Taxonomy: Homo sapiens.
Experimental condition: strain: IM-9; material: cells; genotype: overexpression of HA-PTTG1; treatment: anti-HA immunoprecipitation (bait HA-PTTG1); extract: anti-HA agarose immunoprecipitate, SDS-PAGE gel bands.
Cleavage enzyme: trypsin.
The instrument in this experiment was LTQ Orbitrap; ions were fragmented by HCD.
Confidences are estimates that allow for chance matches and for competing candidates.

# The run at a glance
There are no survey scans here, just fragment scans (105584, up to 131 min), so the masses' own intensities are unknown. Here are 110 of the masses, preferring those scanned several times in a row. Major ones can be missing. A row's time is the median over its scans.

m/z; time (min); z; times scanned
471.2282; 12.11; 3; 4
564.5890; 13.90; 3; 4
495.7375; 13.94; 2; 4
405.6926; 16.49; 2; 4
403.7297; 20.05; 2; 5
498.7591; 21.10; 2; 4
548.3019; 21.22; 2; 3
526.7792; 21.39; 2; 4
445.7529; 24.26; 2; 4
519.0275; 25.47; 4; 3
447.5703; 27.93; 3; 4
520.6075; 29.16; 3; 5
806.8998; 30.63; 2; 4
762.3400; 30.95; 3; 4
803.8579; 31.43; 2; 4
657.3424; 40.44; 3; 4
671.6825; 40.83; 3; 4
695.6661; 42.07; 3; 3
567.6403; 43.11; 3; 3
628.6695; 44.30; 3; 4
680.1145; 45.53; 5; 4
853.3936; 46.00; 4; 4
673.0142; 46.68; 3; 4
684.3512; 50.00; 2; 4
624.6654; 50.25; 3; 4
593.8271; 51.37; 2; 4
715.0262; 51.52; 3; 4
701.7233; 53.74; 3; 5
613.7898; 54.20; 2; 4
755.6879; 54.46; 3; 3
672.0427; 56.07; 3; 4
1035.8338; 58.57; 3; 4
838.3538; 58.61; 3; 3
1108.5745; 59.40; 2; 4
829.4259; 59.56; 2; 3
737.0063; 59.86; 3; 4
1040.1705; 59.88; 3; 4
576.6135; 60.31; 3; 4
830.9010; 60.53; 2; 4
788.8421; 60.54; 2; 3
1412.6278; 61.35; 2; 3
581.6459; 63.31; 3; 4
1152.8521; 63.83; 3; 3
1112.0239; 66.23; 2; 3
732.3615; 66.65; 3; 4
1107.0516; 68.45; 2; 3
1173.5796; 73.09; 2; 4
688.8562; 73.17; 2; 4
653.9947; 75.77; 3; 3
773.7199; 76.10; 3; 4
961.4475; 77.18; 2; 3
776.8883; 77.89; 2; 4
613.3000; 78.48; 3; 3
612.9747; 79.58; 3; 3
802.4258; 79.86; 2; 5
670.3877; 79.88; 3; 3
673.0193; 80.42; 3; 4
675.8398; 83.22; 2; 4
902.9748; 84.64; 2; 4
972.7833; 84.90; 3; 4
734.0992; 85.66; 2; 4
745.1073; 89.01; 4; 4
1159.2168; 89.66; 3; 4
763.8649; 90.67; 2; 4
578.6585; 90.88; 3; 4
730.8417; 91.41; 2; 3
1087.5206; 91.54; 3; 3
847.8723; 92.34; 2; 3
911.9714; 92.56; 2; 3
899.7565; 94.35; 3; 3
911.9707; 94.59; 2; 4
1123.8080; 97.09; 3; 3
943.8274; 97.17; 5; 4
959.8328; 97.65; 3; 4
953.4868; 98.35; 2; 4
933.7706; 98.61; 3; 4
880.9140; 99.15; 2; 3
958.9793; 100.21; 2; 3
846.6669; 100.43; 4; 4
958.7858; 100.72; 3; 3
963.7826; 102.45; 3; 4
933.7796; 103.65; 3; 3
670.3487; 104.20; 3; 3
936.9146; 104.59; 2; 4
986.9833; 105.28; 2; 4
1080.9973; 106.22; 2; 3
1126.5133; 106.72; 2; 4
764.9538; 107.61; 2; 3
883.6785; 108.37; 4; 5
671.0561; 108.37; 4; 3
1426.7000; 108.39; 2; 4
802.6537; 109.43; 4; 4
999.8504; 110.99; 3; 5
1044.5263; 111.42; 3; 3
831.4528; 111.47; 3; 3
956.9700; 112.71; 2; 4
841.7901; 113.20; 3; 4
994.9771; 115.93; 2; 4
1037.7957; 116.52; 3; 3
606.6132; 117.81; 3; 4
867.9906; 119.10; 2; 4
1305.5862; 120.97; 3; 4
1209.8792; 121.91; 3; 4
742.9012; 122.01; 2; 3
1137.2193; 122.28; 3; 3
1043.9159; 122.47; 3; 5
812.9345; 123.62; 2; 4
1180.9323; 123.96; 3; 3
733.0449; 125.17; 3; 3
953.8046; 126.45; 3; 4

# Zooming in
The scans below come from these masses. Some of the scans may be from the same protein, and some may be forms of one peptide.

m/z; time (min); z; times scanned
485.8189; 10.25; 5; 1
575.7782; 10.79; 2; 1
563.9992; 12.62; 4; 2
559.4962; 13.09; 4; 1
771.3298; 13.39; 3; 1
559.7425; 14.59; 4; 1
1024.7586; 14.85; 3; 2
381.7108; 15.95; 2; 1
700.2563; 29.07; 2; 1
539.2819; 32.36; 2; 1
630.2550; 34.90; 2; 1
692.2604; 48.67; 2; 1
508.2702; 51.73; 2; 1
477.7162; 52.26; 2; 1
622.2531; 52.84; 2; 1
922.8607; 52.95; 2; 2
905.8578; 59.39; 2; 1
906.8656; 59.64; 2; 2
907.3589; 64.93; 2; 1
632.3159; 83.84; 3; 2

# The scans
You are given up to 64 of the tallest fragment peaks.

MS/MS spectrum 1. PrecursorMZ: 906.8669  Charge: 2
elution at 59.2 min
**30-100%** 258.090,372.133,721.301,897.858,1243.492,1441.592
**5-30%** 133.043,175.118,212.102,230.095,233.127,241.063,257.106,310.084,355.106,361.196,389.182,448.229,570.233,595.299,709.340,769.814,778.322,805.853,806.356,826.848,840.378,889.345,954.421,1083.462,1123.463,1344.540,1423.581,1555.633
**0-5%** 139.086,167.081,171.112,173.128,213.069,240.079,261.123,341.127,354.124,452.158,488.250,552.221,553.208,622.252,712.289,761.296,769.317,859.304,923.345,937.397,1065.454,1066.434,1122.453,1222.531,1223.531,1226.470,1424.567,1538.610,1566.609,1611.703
Fragment assignments: 175.118 = y1 +R; 361.196 = y2 +W; 448.229 = y3 +S; 595.299 = y4 +F; 709.340 = y5 +N; 840.378 = y6 +M; 954.421 = y7 +N; 1083.462 = y8 +E; 1243.492 = y9 +C[+57.0215]; 622.252 = y9++; 1344.540 = y10 +T; 1441.592 = y11 +P; 721.301 = y11++; 1555.633 = y12 +N; 778.322 = y12++; 826.848 = y13++ +P; 258.090 = b2 +C[+57.0215]P; 372.133 = b3 +N; 570.233 = b5 +PT; 859.304 = b7 +C[+57.0215]E; 937.397 = y7-NH3; 1065.454 = y8-H2O; 1066.434 = y8-NH3; 1226.470 = y9-NH3; 1423.581 = y11-H2O; 1424.567 = y11-NH3; 712.289 = y11-H2O++; 1538.610 = y12-NH3; 769.317 = y12-H2O++; 769.814 = y12-NH3++; 240.079 = b2-H2O; 354.124 = b3-H2O; 355.106 = b3-NH3; 452.158 = b4-NH3; 552.221 = b5-H2O; 553.208 = b5-NH3; 133.043 = a1; 230.095 = a2; 897.858 = parent-H2O++; 212.102 = int. PN
Proposed sequence: C[+57.0215]PNPTC[+57.0215]ENMNFSWR, probability 99%
Protein: RNA-binding protein FUS (FUS, P35637)

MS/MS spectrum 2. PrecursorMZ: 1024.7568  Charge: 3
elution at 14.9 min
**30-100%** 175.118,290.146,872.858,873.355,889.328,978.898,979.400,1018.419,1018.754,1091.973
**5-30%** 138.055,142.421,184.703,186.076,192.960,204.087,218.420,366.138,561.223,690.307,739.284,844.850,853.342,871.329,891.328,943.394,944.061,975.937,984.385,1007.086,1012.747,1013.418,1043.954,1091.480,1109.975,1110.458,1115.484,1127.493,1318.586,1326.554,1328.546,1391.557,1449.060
Fragment assignments: 175.118 = y1 +R; 290.146 = y2 +D; 853.342 = y8; 984.385 = y9 +M; 561.223 = y10++ +H; 872.858 = y19++; 978.898 = y21++ +PD; 1091.480 = y23++ +PK; 1110.458 = b23++; 1018.754 = parent-H2O+++; 873.355 = y19++ isotope; 979.400 = y21++ isotope; 1091.973 = y23++ isotope
Proposed sequence: NECNQCKAPKPDGPGGGPGGSHMGGNYGDDR, probability 90%
Protein: RNA-binding protein FUS (FUS, P35637)

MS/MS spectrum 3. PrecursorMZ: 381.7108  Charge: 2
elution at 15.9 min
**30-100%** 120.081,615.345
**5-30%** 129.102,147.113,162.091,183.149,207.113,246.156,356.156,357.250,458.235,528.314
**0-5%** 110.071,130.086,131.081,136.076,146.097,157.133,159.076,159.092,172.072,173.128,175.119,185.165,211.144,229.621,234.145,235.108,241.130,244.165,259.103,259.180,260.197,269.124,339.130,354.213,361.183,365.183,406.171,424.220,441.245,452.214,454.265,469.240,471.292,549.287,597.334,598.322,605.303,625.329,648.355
Fragment assignments: 147.113 = y1 +K; 260.197 = y2 +I; 357.250 = y3 +P; 471.292 = y4 +N; 528.314 = y5 +G; 615.345 = y6 +S; 235.108 = b2 +FS; 406.171 = b4 +GN; 129.102 = y1-H2O; 130.086 = y1-NH3; 454.265 = y4-NH3; 597.334 = y6-H2O; 598.322 = y6-NH3; 207.113 = a2; 172.072 = int. GN; 183.149 = int. PI-CO; 211.144 = int. PI; 259.103 = int. SGN; 269.124 = int. GNP; 356.156 = int. SGNP; 120.081 = imm(F)
Proposed sequence: FSGNPIK, probability 99%
Protein: RNA-binding protein FUS (FUS, P35637)

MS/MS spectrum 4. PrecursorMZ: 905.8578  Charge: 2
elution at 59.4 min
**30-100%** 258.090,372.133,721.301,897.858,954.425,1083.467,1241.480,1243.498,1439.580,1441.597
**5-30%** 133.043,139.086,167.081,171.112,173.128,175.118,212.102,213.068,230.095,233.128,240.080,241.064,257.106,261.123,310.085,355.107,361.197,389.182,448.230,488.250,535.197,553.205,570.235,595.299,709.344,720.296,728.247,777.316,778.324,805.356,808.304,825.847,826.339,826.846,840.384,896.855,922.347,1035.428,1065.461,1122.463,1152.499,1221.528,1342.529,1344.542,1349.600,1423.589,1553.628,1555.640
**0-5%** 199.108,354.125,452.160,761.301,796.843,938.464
Relative to scan 1, the neutral mass is about 2.02 Da lighter. Shared peaks include that scan's b2, b3, b5, y1, y2, y3, y4 and y5. Shifted by that mass, divided by the ion's charge: scan 1's y9 to 1241.480, y10 to 1342.529, y11 to 1439.580, y11++ to 720.296, y12 to 1553.628.
Fragment assignments: 175.118 = y1 +R; 361.197 = y2 +W; 448.230 = y3 +S; 595.299 = y4 +F; 709.344 = y5 +N; 1241.480 = y9; 1342.529 = y10 +T; 1439.580 = y11 +P; 720.296 = y11++; 1553.628 = y12 +N; 777.316 = y12++; 825.847 = y13++ +P; 258.090 = b2 +C[+57.0215]P; 372.133 = b3 +N; 570.235 = b5 +PT; 240.080 = b2-H2O; 354.125 = b3-H2O; 355.107 = b3-NH3; 452.160 = b4-NH3; 553.205 = b5-NH3; 133.043 = a1; 230.095 = a2; 896.855 = parent-H2O++; 171.112 = int. PT-CO; 199.108 = int. PT; 212.102 = int. PN
Proposed sequence: C[+57.0215]PNPTC[+57.0215]E[-18.0106]NM[+15.9949]NFSWR, probability 85%
Protein: RNA-binding protein FUS (FUS, P35637)

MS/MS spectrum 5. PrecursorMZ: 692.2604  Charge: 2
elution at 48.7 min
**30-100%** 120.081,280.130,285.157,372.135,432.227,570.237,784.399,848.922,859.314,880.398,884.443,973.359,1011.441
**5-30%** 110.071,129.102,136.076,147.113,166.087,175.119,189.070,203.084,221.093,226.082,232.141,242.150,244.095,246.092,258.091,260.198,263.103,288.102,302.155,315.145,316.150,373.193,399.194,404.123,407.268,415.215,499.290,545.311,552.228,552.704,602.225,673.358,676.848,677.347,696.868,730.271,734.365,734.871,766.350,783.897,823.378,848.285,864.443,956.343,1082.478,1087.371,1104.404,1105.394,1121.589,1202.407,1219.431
Against scan 1, this peptide measures about 429.21 Da lighter. Recurring here: that scan's b2, b3, b5 and b7. Moved by the same mass: scan 1's y4 to 166.087 (y1 here), y5 to 280.130 (y2 here).
Fragment assignments: 166.087 = y1 +F; 280.130 = y2 +N; 258.091 = b2 +C[+57.0215]P; 372.135 = b3 +N; 570.237 = b5 +PT; 730.271 = b6 +C[+57.0215]; 859.314 = b7 +E; 973.359 = b8 +N; 1104.404 = b9 +M; 263.103 = y2-NH3; 552.228 = b5-H2O; 956.343 = b8-NH3; 1087.371 = b9-NH3; 404.123 = int. C[+57.0215]EN; 602.225 = int. PTC[+57.0215]EN; 120.081 = imm(F)
Proposed sequence: C[+57.0215]PNPTC[+57.0215]ENMNF, probability 98%
Protein: RNA-binding protein FUS (FUS, P35637)

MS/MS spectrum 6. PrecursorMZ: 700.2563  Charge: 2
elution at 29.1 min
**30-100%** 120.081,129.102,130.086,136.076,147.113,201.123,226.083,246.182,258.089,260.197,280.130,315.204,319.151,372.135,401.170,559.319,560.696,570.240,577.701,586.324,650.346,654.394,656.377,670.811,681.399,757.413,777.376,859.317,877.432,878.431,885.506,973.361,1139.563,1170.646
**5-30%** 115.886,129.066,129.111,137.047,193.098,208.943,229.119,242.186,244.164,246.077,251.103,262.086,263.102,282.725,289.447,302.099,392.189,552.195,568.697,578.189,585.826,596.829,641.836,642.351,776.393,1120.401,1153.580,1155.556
Against scan 5, the neutral mass is about 15.99 Da heavier. Recurring here: that scan's b2, b3, b5, b7, b8 and y2. Moved by the same mass: that scan's b9 to 1120.401.
Fragment assignments: 280.130 = y2 +NF; 258.089 = b2 +C[+57.0215]P; 372.135 = b3 +N; 570.240 = b5 +PT; 859.317 = b7 +C[+57.0215]E; 973.361 = b8 +N; 1120.401 = b9 +M[+15.9949]; 263.102 = y2-NH3; 120.081 = imm(F)
Proposed sequence: C[+57.0215]PNPTC[+57.0215]ENM[+15.9949]NF, probability 98%
Protein: RNA-binding protein FUS (FUS, P35637)

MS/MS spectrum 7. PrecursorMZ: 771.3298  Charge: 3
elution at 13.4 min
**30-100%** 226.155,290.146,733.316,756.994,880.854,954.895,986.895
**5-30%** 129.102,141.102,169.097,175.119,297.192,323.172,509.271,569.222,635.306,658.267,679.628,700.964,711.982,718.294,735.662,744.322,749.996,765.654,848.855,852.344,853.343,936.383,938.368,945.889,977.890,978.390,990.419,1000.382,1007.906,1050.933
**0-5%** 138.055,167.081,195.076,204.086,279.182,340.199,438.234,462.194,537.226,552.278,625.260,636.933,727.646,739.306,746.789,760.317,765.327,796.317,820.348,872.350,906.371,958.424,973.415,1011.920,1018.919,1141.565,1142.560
Against scan 2, this peptide measures about 760.28 Da lighter. Shared peaks include that scan's y1, y2 and y8.
Fragment assignments: 175.119 = y1 +R; 290.146 = y2 +D; 462.194 = y4 +GD; 625.260 = y5 +Y; 739.306 = y6 +N; 796.317 = y7 +G; 853.343 = y8 +G; 1000.382 = y9 +M[+15.9949]; 569.222 = y10++ +H; 746.789 = y15++; 852.344 = y18++ +PGG; 880.854 = y19++ +G; 938.368 = y20++ +D; 986.895 = y21++ +P; 658.267 = y21+++; 1050.933 = y22++ +K; 700.964 = y22+++; 733.316 = y23+++ +P; 340.199 = b3 +[+43.0058]-APK; 552.278 = b5 +PD; 1011.920 = b22++; 936.383 = y9-CH4SO; 537.226 = y10-CH4SO++; 820.348 = y18-CH4SO++; 848.855 = y19-CH4SO++; 872.350 = y19-NH3++; 906.371 = y20-CH4SO++; 954.895 = y21-CH4SO++; 977.890 = y21-H2O++; 978.390 = y21-NH3++; 323.172 = b3-NH3; 945.889 = b21-NH3++; 749.996 = parent-CH4SO+++; 765.327 = parent-H2O+++; 765.654 = parent-NH3+++; 226.155 = int. PK; 438.234 = int. PKPD
Proposed sequence: [+43.0058]-APKPDGPGGGPGGSHM[+15.9949]GGNYGDDR, probability 75%
Protein: RNA-binding protein FUS (FUS, P35637), if the peptide is right

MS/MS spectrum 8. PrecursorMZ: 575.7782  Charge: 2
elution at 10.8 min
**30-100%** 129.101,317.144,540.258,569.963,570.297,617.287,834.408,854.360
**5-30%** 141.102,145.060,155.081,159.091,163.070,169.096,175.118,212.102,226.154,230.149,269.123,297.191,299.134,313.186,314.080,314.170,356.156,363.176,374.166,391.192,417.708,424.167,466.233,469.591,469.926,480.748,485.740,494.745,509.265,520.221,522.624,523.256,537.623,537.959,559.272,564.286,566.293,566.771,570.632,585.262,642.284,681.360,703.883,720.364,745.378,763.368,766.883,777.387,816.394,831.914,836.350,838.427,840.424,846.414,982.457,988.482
Fragment assignments: 163.070 = y2 +GS; 317.144 = y4 +PG; 374.166 = y5 +G; 585.262 = y8 +PGG; 642.284 = y9 +G; 854.360 = y11 +PD; 982.457 = y12 +K; 540.258 = y13++ +P; 169.096 = b2 +AP; 297.191 = b3 +K; 509.265 = b5 +PD; 566.293 = b6 +G; 720.364 = b8 +PG; 777.387 = b9 +G; 834.408 = b10 +G; 417.708 = b10++; 466.233 = b11++ +P; 988.482 = b12 +G; 494.745 = b12++; 523.256 = b13++ +G; 145.060 = y2-H2O; 299.134 = y4-H2O; 356.156 = y5-H2O; 836.350 = y11-H2O; 816.394 = b10-H2O; 485.740 = b12-H2O++; 141.102 = a2; 566.771 = parent-H2O++; 155.081 = int. GP; 212.102 = int. GPG; 226.154 = int. PK; 269.123 = int. GPGG
Proposed sequence: APKPDGPGGGPGGS, probability 99%
Protein: RNA-binding protein FUS (FUS, P35637)

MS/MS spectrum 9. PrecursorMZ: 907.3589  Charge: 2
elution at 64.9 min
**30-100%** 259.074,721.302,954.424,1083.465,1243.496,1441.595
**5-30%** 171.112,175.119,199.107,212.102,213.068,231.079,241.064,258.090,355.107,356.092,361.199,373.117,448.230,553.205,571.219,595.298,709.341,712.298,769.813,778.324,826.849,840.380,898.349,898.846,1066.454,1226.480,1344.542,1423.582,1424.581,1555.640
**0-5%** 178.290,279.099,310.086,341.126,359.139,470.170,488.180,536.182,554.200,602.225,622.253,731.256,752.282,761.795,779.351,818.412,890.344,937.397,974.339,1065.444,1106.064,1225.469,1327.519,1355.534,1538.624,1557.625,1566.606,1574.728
Fragment assignments: nothing assigned
Proposed sequence: none found

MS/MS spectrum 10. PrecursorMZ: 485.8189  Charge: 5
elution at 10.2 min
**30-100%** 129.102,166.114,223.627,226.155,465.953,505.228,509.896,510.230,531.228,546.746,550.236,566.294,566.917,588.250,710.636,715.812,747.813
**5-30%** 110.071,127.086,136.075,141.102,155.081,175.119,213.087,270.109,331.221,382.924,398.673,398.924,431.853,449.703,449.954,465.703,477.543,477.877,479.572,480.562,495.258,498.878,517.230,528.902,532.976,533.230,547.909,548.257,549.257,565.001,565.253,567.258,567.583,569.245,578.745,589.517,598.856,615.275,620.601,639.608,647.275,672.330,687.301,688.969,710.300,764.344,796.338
Fragment assignments: 175.119 = y1 +R; 331.221 = y2 +R; 166.114 = y2++; 223.627 = y3++ +D; 505.228 = y9++; 578.745 = y10++ +M[+15.9949]; 647.275 = y11++ +H; 431.853 = y11+++; 747.813 = y14++ +GGS; 498.878 = y14+++; 796.338 = y15++ +P; 531.228 = y15+++; 550.236 = y16+++ +G; 569.245 = y17+++ +G; 588.250 = y18+++ +G; 620.601 = y19+++ +P; 639.608 = y20+++ +G; 710.300 = y22+++ +PD; 566.294 = b6; 546.746 = y10-CH4SO++; 615.275 = y11-CH4SO++; 715.812 = y14-CH4SO++; 764.344 = y15-CH4SO++; 141.102 = a2; 127.086 = int. GP-CO; 155.081 = int. GP; 213.087 = int. PD; 226.155 = int. PK; 270.109 = int. PDG; 495.258 = int. PKPDG; 110.071 = imm(H); 136.075 = imm(Y); 710.636 = y22+++ isotope
Proposed sequence: APKPDGPGGGPGGSHM[+15.9949]GGNYGDDRR, probability 99%
Protein: RNA-binding protein FUS (FUS, P35637)

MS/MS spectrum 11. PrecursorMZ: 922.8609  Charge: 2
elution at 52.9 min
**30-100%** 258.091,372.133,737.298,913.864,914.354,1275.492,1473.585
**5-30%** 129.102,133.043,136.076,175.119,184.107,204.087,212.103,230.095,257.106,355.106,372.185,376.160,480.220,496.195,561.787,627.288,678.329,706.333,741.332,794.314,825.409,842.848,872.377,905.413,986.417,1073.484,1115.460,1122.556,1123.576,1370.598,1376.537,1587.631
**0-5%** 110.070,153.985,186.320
Relative to scan 1, this peptide measures about 31.99 Da heavier. Recurring here: scan 1's b2, b3 and y1. Moved by the same mass: that scan's y3 to 480.220, y4 to 627.288, y5 to 741.332, y6 to 872.377, y7 to 986.417.
Fragment assignments: 175.119 = y1 +R; 480.220 = y3 +SW[+31.9898]; 627.288 = y4 +F; 741.332 = y5 +N; 872.377 = y6 +M; 986.417 = y7 +N; 1115.460 = y8 +E; 1275.492 = y9 +C[+57.0215]; 1376.537 = y10 +T; 1473.585 = y11 +P; 737.298 = y11++; 1587.631 = y12 +N; 794.314 = y12++; 842.848 = y13++ +P; 258.091 = b2 +C[+57.0215]P; 372.133 = b3 +N; 376.160 = y2-NH3; 355.106 = b3-NH3; 133.043 = a1; 230.095 = a2; 913.864 = parent-H2O++; 914.354 = parent-NH3++; 184.107 = int. PN-CO; 212.103 = int. PN
Proposed sequence: C[+57.0215]PNPTC[+57.0215]ENMNFSW[+31.9898]R, probability 90%
Protein: RNA-binding protein FUS (FUS, P35637)

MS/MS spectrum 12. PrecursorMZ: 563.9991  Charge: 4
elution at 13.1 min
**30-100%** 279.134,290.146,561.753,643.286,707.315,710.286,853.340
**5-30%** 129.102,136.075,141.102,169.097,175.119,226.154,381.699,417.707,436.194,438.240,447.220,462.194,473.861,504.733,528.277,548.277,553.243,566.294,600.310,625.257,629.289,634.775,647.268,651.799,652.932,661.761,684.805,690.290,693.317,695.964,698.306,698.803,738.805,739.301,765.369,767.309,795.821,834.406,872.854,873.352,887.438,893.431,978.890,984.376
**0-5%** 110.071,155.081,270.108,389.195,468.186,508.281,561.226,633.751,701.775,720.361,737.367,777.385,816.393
Against scan 2, this peptide measures about 819.28 Da lighter. The peaks in common include that scan's y1, y2, y8, y9, y10++, y19++ and y21++.
Fragment assignments: 175.119 = y1 +R; 290.146 = y2 +D; 462.194 = y4 +GD; 625.257 = y5 +Y; 739.301 = y6 +N; 853.340 = y8 +GG; 984.376 = y9 +M; 561.226 = y10++ +H; 661.761 = y13++ +GGS; 710.286 = y14++ +P; 473.861 = y14+++; 738.805 = y15++ +G; 767.309 = y16++ +G; 795.821 = y17++ +G; 872.854 = y19++ +GP; 978.890 = y21++ +PD; 652.932 = y21+++; 169.097 = b2 +AP; 566.294 = b6; 720.361 = b8 +PG; 777.385 = b9 +G; 389.195 = b9++; 834.406 = b10 +G; 417.707 = b10++; 701.775 = y14-NH3++; 548.277 = b6-H2O; 816.393 = b10-H2O; 141.102 = a2; 155.081 = int. GP; 226.154 = int. PK; 270.108 = int. PDG; 436.194 = int. PGGSH; 110.071 = imm(H); 136.075 = imm(Y); 873.352 = y19++ isotope
Proposed sequence: APKPDGPGGGPGGSHMGGNYGDDR, probability 99%
Protein: RNA-binding protein FUS (FUS, P35637)

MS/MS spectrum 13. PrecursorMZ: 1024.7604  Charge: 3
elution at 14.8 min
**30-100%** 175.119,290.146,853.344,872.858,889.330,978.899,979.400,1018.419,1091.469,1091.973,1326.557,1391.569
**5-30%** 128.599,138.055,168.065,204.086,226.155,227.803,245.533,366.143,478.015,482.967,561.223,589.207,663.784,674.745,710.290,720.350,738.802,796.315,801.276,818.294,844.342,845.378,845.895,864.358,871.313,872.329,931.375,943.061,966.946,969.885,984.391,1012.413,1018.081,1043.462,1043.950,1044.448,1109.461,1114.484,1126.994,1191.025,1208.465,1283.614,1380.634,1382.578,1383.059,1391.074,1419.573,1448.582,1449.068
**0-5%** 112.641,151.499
Same precursor as scan 2 and at about the same time. A modification may sit on another residue here, which would move the fragments between the two sites. The peaks in common include scan 2's y1, y2, y8, y9, y10++, y19++, y21++ and y23++.
Fragment assignments: 175.119 = y1 +R; 290.146 = y2 +D; 796.315 = y7; 853.344 = y8 +G; 984.391 = y9 +M; 561.223 = y10++ +H; 1208.465 = y11 +S; 1419.573 = y14 +PGG; 710.290 = y14++; 738.802 = y15++ +G; 844.342 = y18++ +PGG; 872.858 = y19++ +G; 978.899 = y21++ +PD; 1091.469 = y23++ +PK; 1126.994 = y24++ +A; 1191.025 = y25++ +K; 864.358 = y19-NH3++; 969.885 = y21-H2O++; 1326.557 = y27-NH3++; 1383.059 = b28-H2O++; 226.155 = int. PK; 979.400 = y21++ isotope; 1091.973 = y23++ isotope
Proposed sequence: EC[+57.0215]NQC[+57.0215]KAPKPDGPGGGPGGSHMGGNYGDDR, probability 99%
Protein: RNA-binding protein FUS (FUS, P35637)

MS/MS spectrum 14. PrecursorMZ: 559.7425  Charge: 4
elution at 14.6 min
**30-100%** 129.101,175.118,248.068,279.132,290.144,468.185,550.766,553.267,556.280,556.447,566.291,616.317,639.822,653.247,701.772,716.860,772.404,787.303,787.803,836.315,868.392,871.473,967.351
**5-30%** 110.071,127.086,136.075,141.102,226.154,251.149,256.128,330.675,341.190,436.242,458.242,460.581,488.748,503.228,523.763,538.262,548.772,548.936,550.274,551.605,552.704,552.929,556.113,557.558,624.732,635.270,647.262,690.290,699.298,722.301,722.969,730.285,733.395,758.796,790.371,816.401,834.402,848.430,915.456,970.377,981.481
Compared with scan 12, this peptide measures about 17.03 Da lighter. Shared peaks include scan 12's b6, b10, y1 and y2. Moved by the same mass, divided by the ion's charge: that scan's y8 to 836.315, y9 to 967.351, y10++ to 552.704, y13++ to 653.247, y14++ to 701.772.
Fragment assignments: 175.118 = y1 +R; 290.144 = y2 +D; 836.315 = y8; 967.351 = y9 +M; 552.704 = y10++ +H; 624.732 = y12++ +GS; 653.247 = y13++ +G; 701.772 = y14++ +P; 468.185 = y14+++; 730.285 = y15++ +G; 758.796 = y16++ +G; 787.303 = y17++ +G; 557.558 = y18+++ +P; 970.377 = y21++ +PDG; 647.262 = y21+++; 722.301 = y23+++ +PK; 566.291 = b6; 834.402 = b10; 816.401 = b10-H2O; 141.102 = a2; 110.071 = imm(H); 136.075 = imm(Y); 787.803 = y17++ isotope
Proposed sequence: APKPDGPGGGPGGSHMGGN[-17.0265]YGDDR, probability 65%
Protein: RNA-binding protein FUS (FUS, P35637), if the peptide is right

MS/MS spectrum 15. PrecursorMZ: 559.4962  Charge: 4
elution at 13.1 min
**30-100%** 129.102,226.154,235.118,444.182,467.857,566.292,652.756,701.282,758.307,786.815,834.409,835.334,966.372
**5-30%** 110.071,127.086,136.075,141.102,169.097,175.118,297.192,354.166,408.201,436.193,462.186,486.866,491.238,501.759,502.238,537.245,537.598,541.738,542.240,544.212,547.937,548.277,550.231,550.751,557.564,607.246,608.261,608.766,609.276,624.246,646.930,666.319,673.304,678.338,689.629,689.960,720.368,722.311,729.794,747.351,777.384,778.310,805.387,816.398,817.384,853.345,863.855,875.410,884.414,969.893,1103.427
Fragment assignments: nothing assigned
Proposed sequence: unknown

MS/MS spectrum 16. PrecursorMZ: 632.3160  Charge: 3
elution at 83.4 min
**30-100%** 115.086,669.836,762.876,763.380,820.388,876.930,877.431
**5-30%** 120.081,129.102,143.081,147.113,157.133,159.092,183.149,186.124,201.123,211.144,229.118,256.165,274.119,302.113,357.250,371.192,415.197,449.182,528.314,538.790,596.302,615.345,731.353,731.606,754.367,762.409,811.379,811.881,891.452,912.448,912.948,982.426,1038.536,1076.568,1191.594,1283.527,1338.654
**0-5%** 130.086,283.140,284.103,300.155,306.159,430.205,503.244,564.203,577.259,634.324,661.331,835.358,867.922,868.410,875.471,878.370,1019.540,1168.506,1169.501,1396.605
Compared with scan 3, the neutral mass is about 1132.52 Da heavier. Recurring here: that scan's y1, y3, y5 and y6.
Fragment assignments: 147.113 = y1 +K; 357.250 = y3 +PI; 528.314 = y5 +GN; 615.345 = y6 +S; 762.409 = y7 +F; 891.452 = y8 +E; 1019.540 = y9 +K; 1076.568 = y10 +G; 538.790 = y10++; 1191.594 = y11 +D; 596.302 = y11++; 1338.654 = y12 +F; 669.836 = y12++; 762.876 = y13++ +W; 820.388 = y14++ +D; 876.930 = y15++ +I; 912.448 = y16++ +A; 143.081 = b2 +AA; 256.165 = b3 +I; 371.192 = b4 +D; 129.102 = y1-H2O; 130.086 = y1-NH3; 754.367 = y13-NH3++; 811.379 = y14-H2O++; 811.881 = y14-NH3++; 867.922 = y15-H2O++; 868.410 = y15-NH3++; 115.086 = a2; 183.149 = int. PI-CO; 186.124 = int. GK; 201.123 = int. ID-CO; 211.144 = int. PI; 229.118 = int. ID; 274.119 = int. DW-CO; 300.155 = int. AID; 302.113 = int. DW; 415.197 = int. IDW; 449.182 = int. DWF; 120.081 = imm(F); 159.092 = imm(W); 763.380 = y13++ isotope; 877.431 = y15++ isotope; 912.948 = y16++ isotope
Proposed sequence: AAIDWFDGKEFSGNPIK, probability 99%
Protein: RNA-binding protein FUS (FUS, P35637)

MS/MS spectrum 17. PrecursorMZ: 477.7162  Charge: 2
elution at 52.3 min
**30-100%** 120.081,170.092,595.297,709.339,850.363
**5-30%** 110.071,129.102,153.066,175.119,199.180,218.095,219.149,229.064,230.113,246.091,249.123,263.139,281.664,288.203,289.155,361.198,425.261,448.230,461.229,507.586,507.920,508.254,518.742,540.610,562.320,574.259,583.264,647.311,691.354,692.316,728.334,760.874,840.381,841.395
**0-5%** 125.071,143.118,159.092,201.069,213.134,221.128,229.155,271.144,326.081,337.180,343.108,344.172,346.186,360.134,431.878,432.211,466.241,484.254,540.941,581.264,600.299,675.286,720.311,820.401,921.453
Relative to scan 1, the neutral mass is about 858.30 Da lighter. The peaks in common include scan 1's y1, y2, y3, y4, y5 and y6.
Fragment assignments: 175.119 = y1 +R; 361.198 = y2 +W; 448.230 = y3 +S; 595.297 = y4 +F; 709.339 = y5 +N; 840.381 = y6 +M; 246.091 = b2 +NM; 360.134 = b3 +N; 344.172 = y2-NH3; 692.316 = y5-NH3; 229.064 = b2-NH3; 343.108 = b3-NH3; 218.095 = a2; 120.081 = imm(F); 159.092 = imm(W)
Proposed sequence: NMNFSWR, probability 99%
Protein: RNA-binding protein FUS (FUS, P35637)

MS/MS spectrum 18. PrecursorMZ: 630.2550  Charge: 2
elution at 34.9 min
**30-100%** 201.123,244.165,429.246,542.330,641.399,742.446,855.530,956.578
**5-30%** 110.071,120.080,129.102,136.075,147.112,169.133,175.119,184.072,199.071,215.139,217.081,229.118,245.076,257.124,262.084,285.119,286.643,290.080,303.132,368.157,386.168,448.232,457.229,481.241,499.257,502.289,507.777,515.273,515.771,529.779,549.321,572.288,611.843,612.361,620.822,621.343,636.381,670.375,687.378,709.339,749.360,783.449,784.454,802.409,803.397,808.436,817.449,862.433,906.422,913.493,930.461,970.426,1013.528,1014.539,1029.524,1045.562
Fragment assignments: 175.119 = y1 +R; 448.232 = y3 +SW; 709.339 = y5 +NF; 970.426 = y7 +NM[+15.9949]; 290.080 = b2 +C[+57.0215]E; 906.422 = y7-CH4SO; 262.084 = a2; 120.080 = imm(F)
Proposed sequence: C[+57.0215]ENM[+15.9949]NFSWR, probability 30%
Protein: RNA-binding protein FUS (FUS, P35637), if the peptide is right

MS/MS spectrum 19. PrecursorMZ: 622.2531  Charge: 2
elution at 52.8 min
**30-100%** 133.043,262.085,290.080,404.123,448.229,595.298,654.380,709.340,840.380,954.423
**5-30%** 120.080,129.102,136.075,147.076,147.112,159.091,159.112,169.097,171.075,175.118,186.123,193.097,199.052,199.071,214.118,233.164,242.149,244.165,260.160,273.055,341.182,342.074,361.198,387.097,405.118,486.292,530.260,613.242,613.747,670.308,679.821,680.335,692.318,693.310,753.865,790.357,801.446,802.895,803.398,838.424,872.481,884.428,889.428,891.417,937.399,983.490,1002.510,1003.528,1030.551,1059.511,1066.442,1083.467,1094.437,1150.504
Relative to scan 17, this peptide measures about 289.07 Da heavier. Recurring here: that scan's y1, y2, y3, y4, y5 and y6.
Fragment assignments: 175.118 = y1 +R; 361.198 = y2 +W; 448.229 = y3 +S; 595.298 = y4 +F; 709.340 = y5 +N; 840.380 = y6 +M; 954.423 = y7 +N; 1083.467 = y8 +E; 290.080 = b2 +C[+57.0215]E; 404.123 = b3 +N; 692.318 = y5-NH3; 937.399 = y7-NH3; 1066.442 = y8-NH3; 387.097 = b3-NH3; 133.043 = a1; 262.085 = a2; 613.242 = parent-H2O++; 120.080 = imm(F); 159.091 = imm(W)
Proposed sequence: C[+57.0215]ENMNFSWR, probability 99%
Protein: RNA-binding protein FUS (FUS, P35637)

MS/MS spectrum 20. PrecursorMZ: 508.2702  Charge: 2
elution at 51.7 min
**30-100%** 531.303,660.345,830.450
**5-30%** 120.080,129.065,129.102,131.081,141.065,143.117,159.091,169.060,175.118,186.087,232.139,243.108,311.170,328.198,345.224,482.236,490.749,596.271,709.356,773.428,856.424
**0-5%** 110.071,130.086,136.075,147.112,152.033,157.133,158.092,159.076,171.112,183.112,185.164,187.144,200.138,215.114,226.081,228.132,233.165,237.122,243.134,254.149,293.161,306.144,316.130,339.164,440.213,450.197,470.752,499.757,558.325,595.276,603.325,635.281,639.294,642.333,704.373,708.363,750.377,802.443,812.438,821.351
Fragment assignments: 175.118 = y1 +R; 232.139 = y2 +G; 345.224 = y3 +I; 531.303 = y4 +W; 660.345 = y5 +E; 773.428 = y6 +L; 830.450 = y7 +G; 186.087 = b2 +GQ; 243.108 = b3 +G; 328.198 = y3-NH3; 642.333 = y5-H2O; 812.438 = y7-H2O; 470.752 = y8-H2O++; 169.060 = b2-NH3; 226.081 = b3-NH3; 339.164 = b4-NH3; 158.092 = a2; 215.114 = a3; 499.757 = parent-NH3++; 143.117 = int. GL-CO; 171.112 = int. GL; 243.134 = int. LE; 316.130 = int. EW; 159.091 = imm(W)
Proposed sequence: GQGLEWIGR, probability 99%

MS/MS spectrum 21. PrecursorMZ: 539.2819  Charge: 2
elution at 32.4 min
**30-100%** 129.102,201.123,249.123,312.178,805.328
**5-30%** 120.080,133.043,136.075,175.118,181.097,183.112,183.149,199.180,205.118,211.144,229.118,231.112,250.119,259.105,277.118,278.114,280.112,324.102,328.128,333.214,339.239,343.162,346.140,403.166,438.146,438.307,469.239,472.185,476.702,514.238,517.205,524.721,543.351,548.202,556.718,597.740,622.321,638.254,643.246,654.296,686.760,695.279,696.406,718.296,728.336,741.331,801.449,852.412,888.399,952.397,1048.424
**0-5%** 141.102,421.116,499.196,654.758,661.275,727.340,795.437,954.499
Fragment assignments: 205.118 = y2 +VS; 333.214 = y3 +K; 543.351 = y5 +PI; 801.449 = y8 +SGN; 277.118 = b2 +EF; 696.406 = y7-H2O; 259.105 = b2-H2O; 346.140 = b3-H2O; 403.166 = b4-H2O; 517.205 = b5-H2O; 727.340 = b7-H2O; 954.499 = b9-H2O; 249.123 = a2; 339.239 = int. PIK; 438.307 = int. PIKV; 120.080 = imm(F)
Proposed sequence: EFSGNPIKVS, probability 80%
Protein: RNA-binding protein FUS (FUS, P35637), if the peptide is right

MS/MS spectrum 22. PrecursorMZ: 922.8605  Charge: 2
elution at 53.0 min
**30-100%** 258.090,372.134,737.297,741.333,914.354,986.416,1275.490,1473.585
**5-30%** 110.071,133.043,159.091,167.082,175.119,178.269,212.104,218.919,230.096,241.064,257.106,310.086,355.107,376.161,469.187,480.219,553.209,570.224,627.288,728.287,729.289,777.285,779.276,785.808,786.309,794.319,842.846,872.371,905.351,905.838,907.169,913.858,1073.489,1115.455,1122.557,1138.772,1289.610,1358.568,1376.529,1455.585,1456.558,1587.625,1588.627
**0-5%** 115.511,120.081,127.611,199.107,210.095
The same precursor as scan 11 and at about the same time. Shared peaks include scan 11's y8, y9, y10, y11, y11++, y12, y12++ and y13++.
Fragment assignments: 175.119 = y1 +R; 480.219 = y3 +SW[+31.9898]; 627.288 = y4 +F; 741.333 = y5 +N; 872.371 = y6 +M; 986.416 = y7 +N; 1115.455 = y8 +E; 1275.490 = y9 +C[+57.0215]; 1376.529 = y10 +T; 1473.585 = y11 +P; 737.297 = y11++; 1587.625 = y12 +N; 794.319 = y12++; 842.846 = y13++ +P; 258.090 = b2 +C[+57.0215]P; 372.134 = b3 +N; 469.187 = b4 +P; 376.161 = y2-NH3; 1455.585 = y11-H2O; 1456.558 = y11-NH3; 728.287 = y11-H2O++; 785.808 = y12-NH3++; 355.107 = b3-NH3; 553.209 = b5-NH3; 133.043 = a1; 230.096 = a2; 913.858 = parent-H2O++; 914.354 = parent-NH3++; 199.107 = int. PT; 212.104 = int. PN; 120.081 = imm(F); 159.091 = imm(W); 786.309 = y12-NH3++ isotope; 1588.627 = y12 isotope
Proposed sequence: C[+57.0215]PNPTC[+57.0215]ENMNFSW[+31.9898]R, probability 90%
Protein: RNA-binding protein FUS (FUS, P35637)

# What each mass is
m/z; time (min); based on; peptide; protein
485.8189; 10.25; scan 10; APKPDGPGGGPGGSHM[+15.9949]GGNYGDDRR; FUS
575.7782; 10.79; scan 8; APKPDGPGGGPGGS; FUS
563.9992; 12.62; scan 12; APKPDGPGGGPGGSHMGGNYGDDR; FUS
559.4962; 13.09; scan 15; not assigned; -
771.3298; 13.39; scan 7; [+43.0058]-APKPDGPGGGPGGSHM[+15.9949]GGNYGDDR (uncertain); FUS, if the peptide is right
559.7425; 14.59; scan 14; APKPDGPGGGPGGSHMGGN[-17.0265]YGDDR (uncertain); FUS, if the peptide is right
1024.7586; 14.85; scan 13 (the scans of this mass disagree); EC[+57.0215]NQC[+57.0215]KAPKPDGPGGGPGGSHMGGNYGDDR; FUS
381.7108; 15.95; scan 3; FSGNPIK; FUS
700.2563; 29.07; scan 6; C[+57.0215]PNPTC[+57.0215]ENM[+15.9949]NF; FUS
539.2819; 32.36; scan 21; EFSGNPIKVS (uncertain); FUS, if the peptide is right
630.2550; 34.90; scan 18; C[+57.0215]ENM[+15.9949]NFSWR (only a guess); FUS, if the peptide is right
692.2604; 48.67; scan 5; C[+57.0215]PNPTC[+57.0215]ENMNF; FUS
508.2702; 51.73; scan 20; GQGLEWIGR; -
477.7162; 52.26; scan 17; NMNFSWR; FUS
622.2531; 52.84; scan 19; C[+57.0215]ENMNFSWR; FUS
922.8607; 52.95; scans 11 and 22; C[+57.0215]PNPTC[+57.0215]ENMNFSW[+31.9898]R; FUS
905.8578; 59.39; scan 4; C[+57.0215]PNPTC[+57.0215]E[-18.0106]NM[+15.9949]NFSWR; FUS
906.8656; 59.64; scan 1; C[+57.0215]PNPTC[+57.0215]ENMNFSWR; FUS
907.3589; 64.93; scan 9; not assigned; -
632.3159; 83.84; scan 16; AAIDWFDGKEFSGNPIK; FUS

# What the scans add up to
- Scans 1, 2, 3, 4, 5, 6, 8, 10, 11, 12, 13, 16, 17, 19 and 22: 11 peptides of RNA-binding protein FUS (FUS, P35637). These scans cover residues 349-365 and 428-473 of its 526 residues. Scans 7, 14, 18 and 21 may belong here too.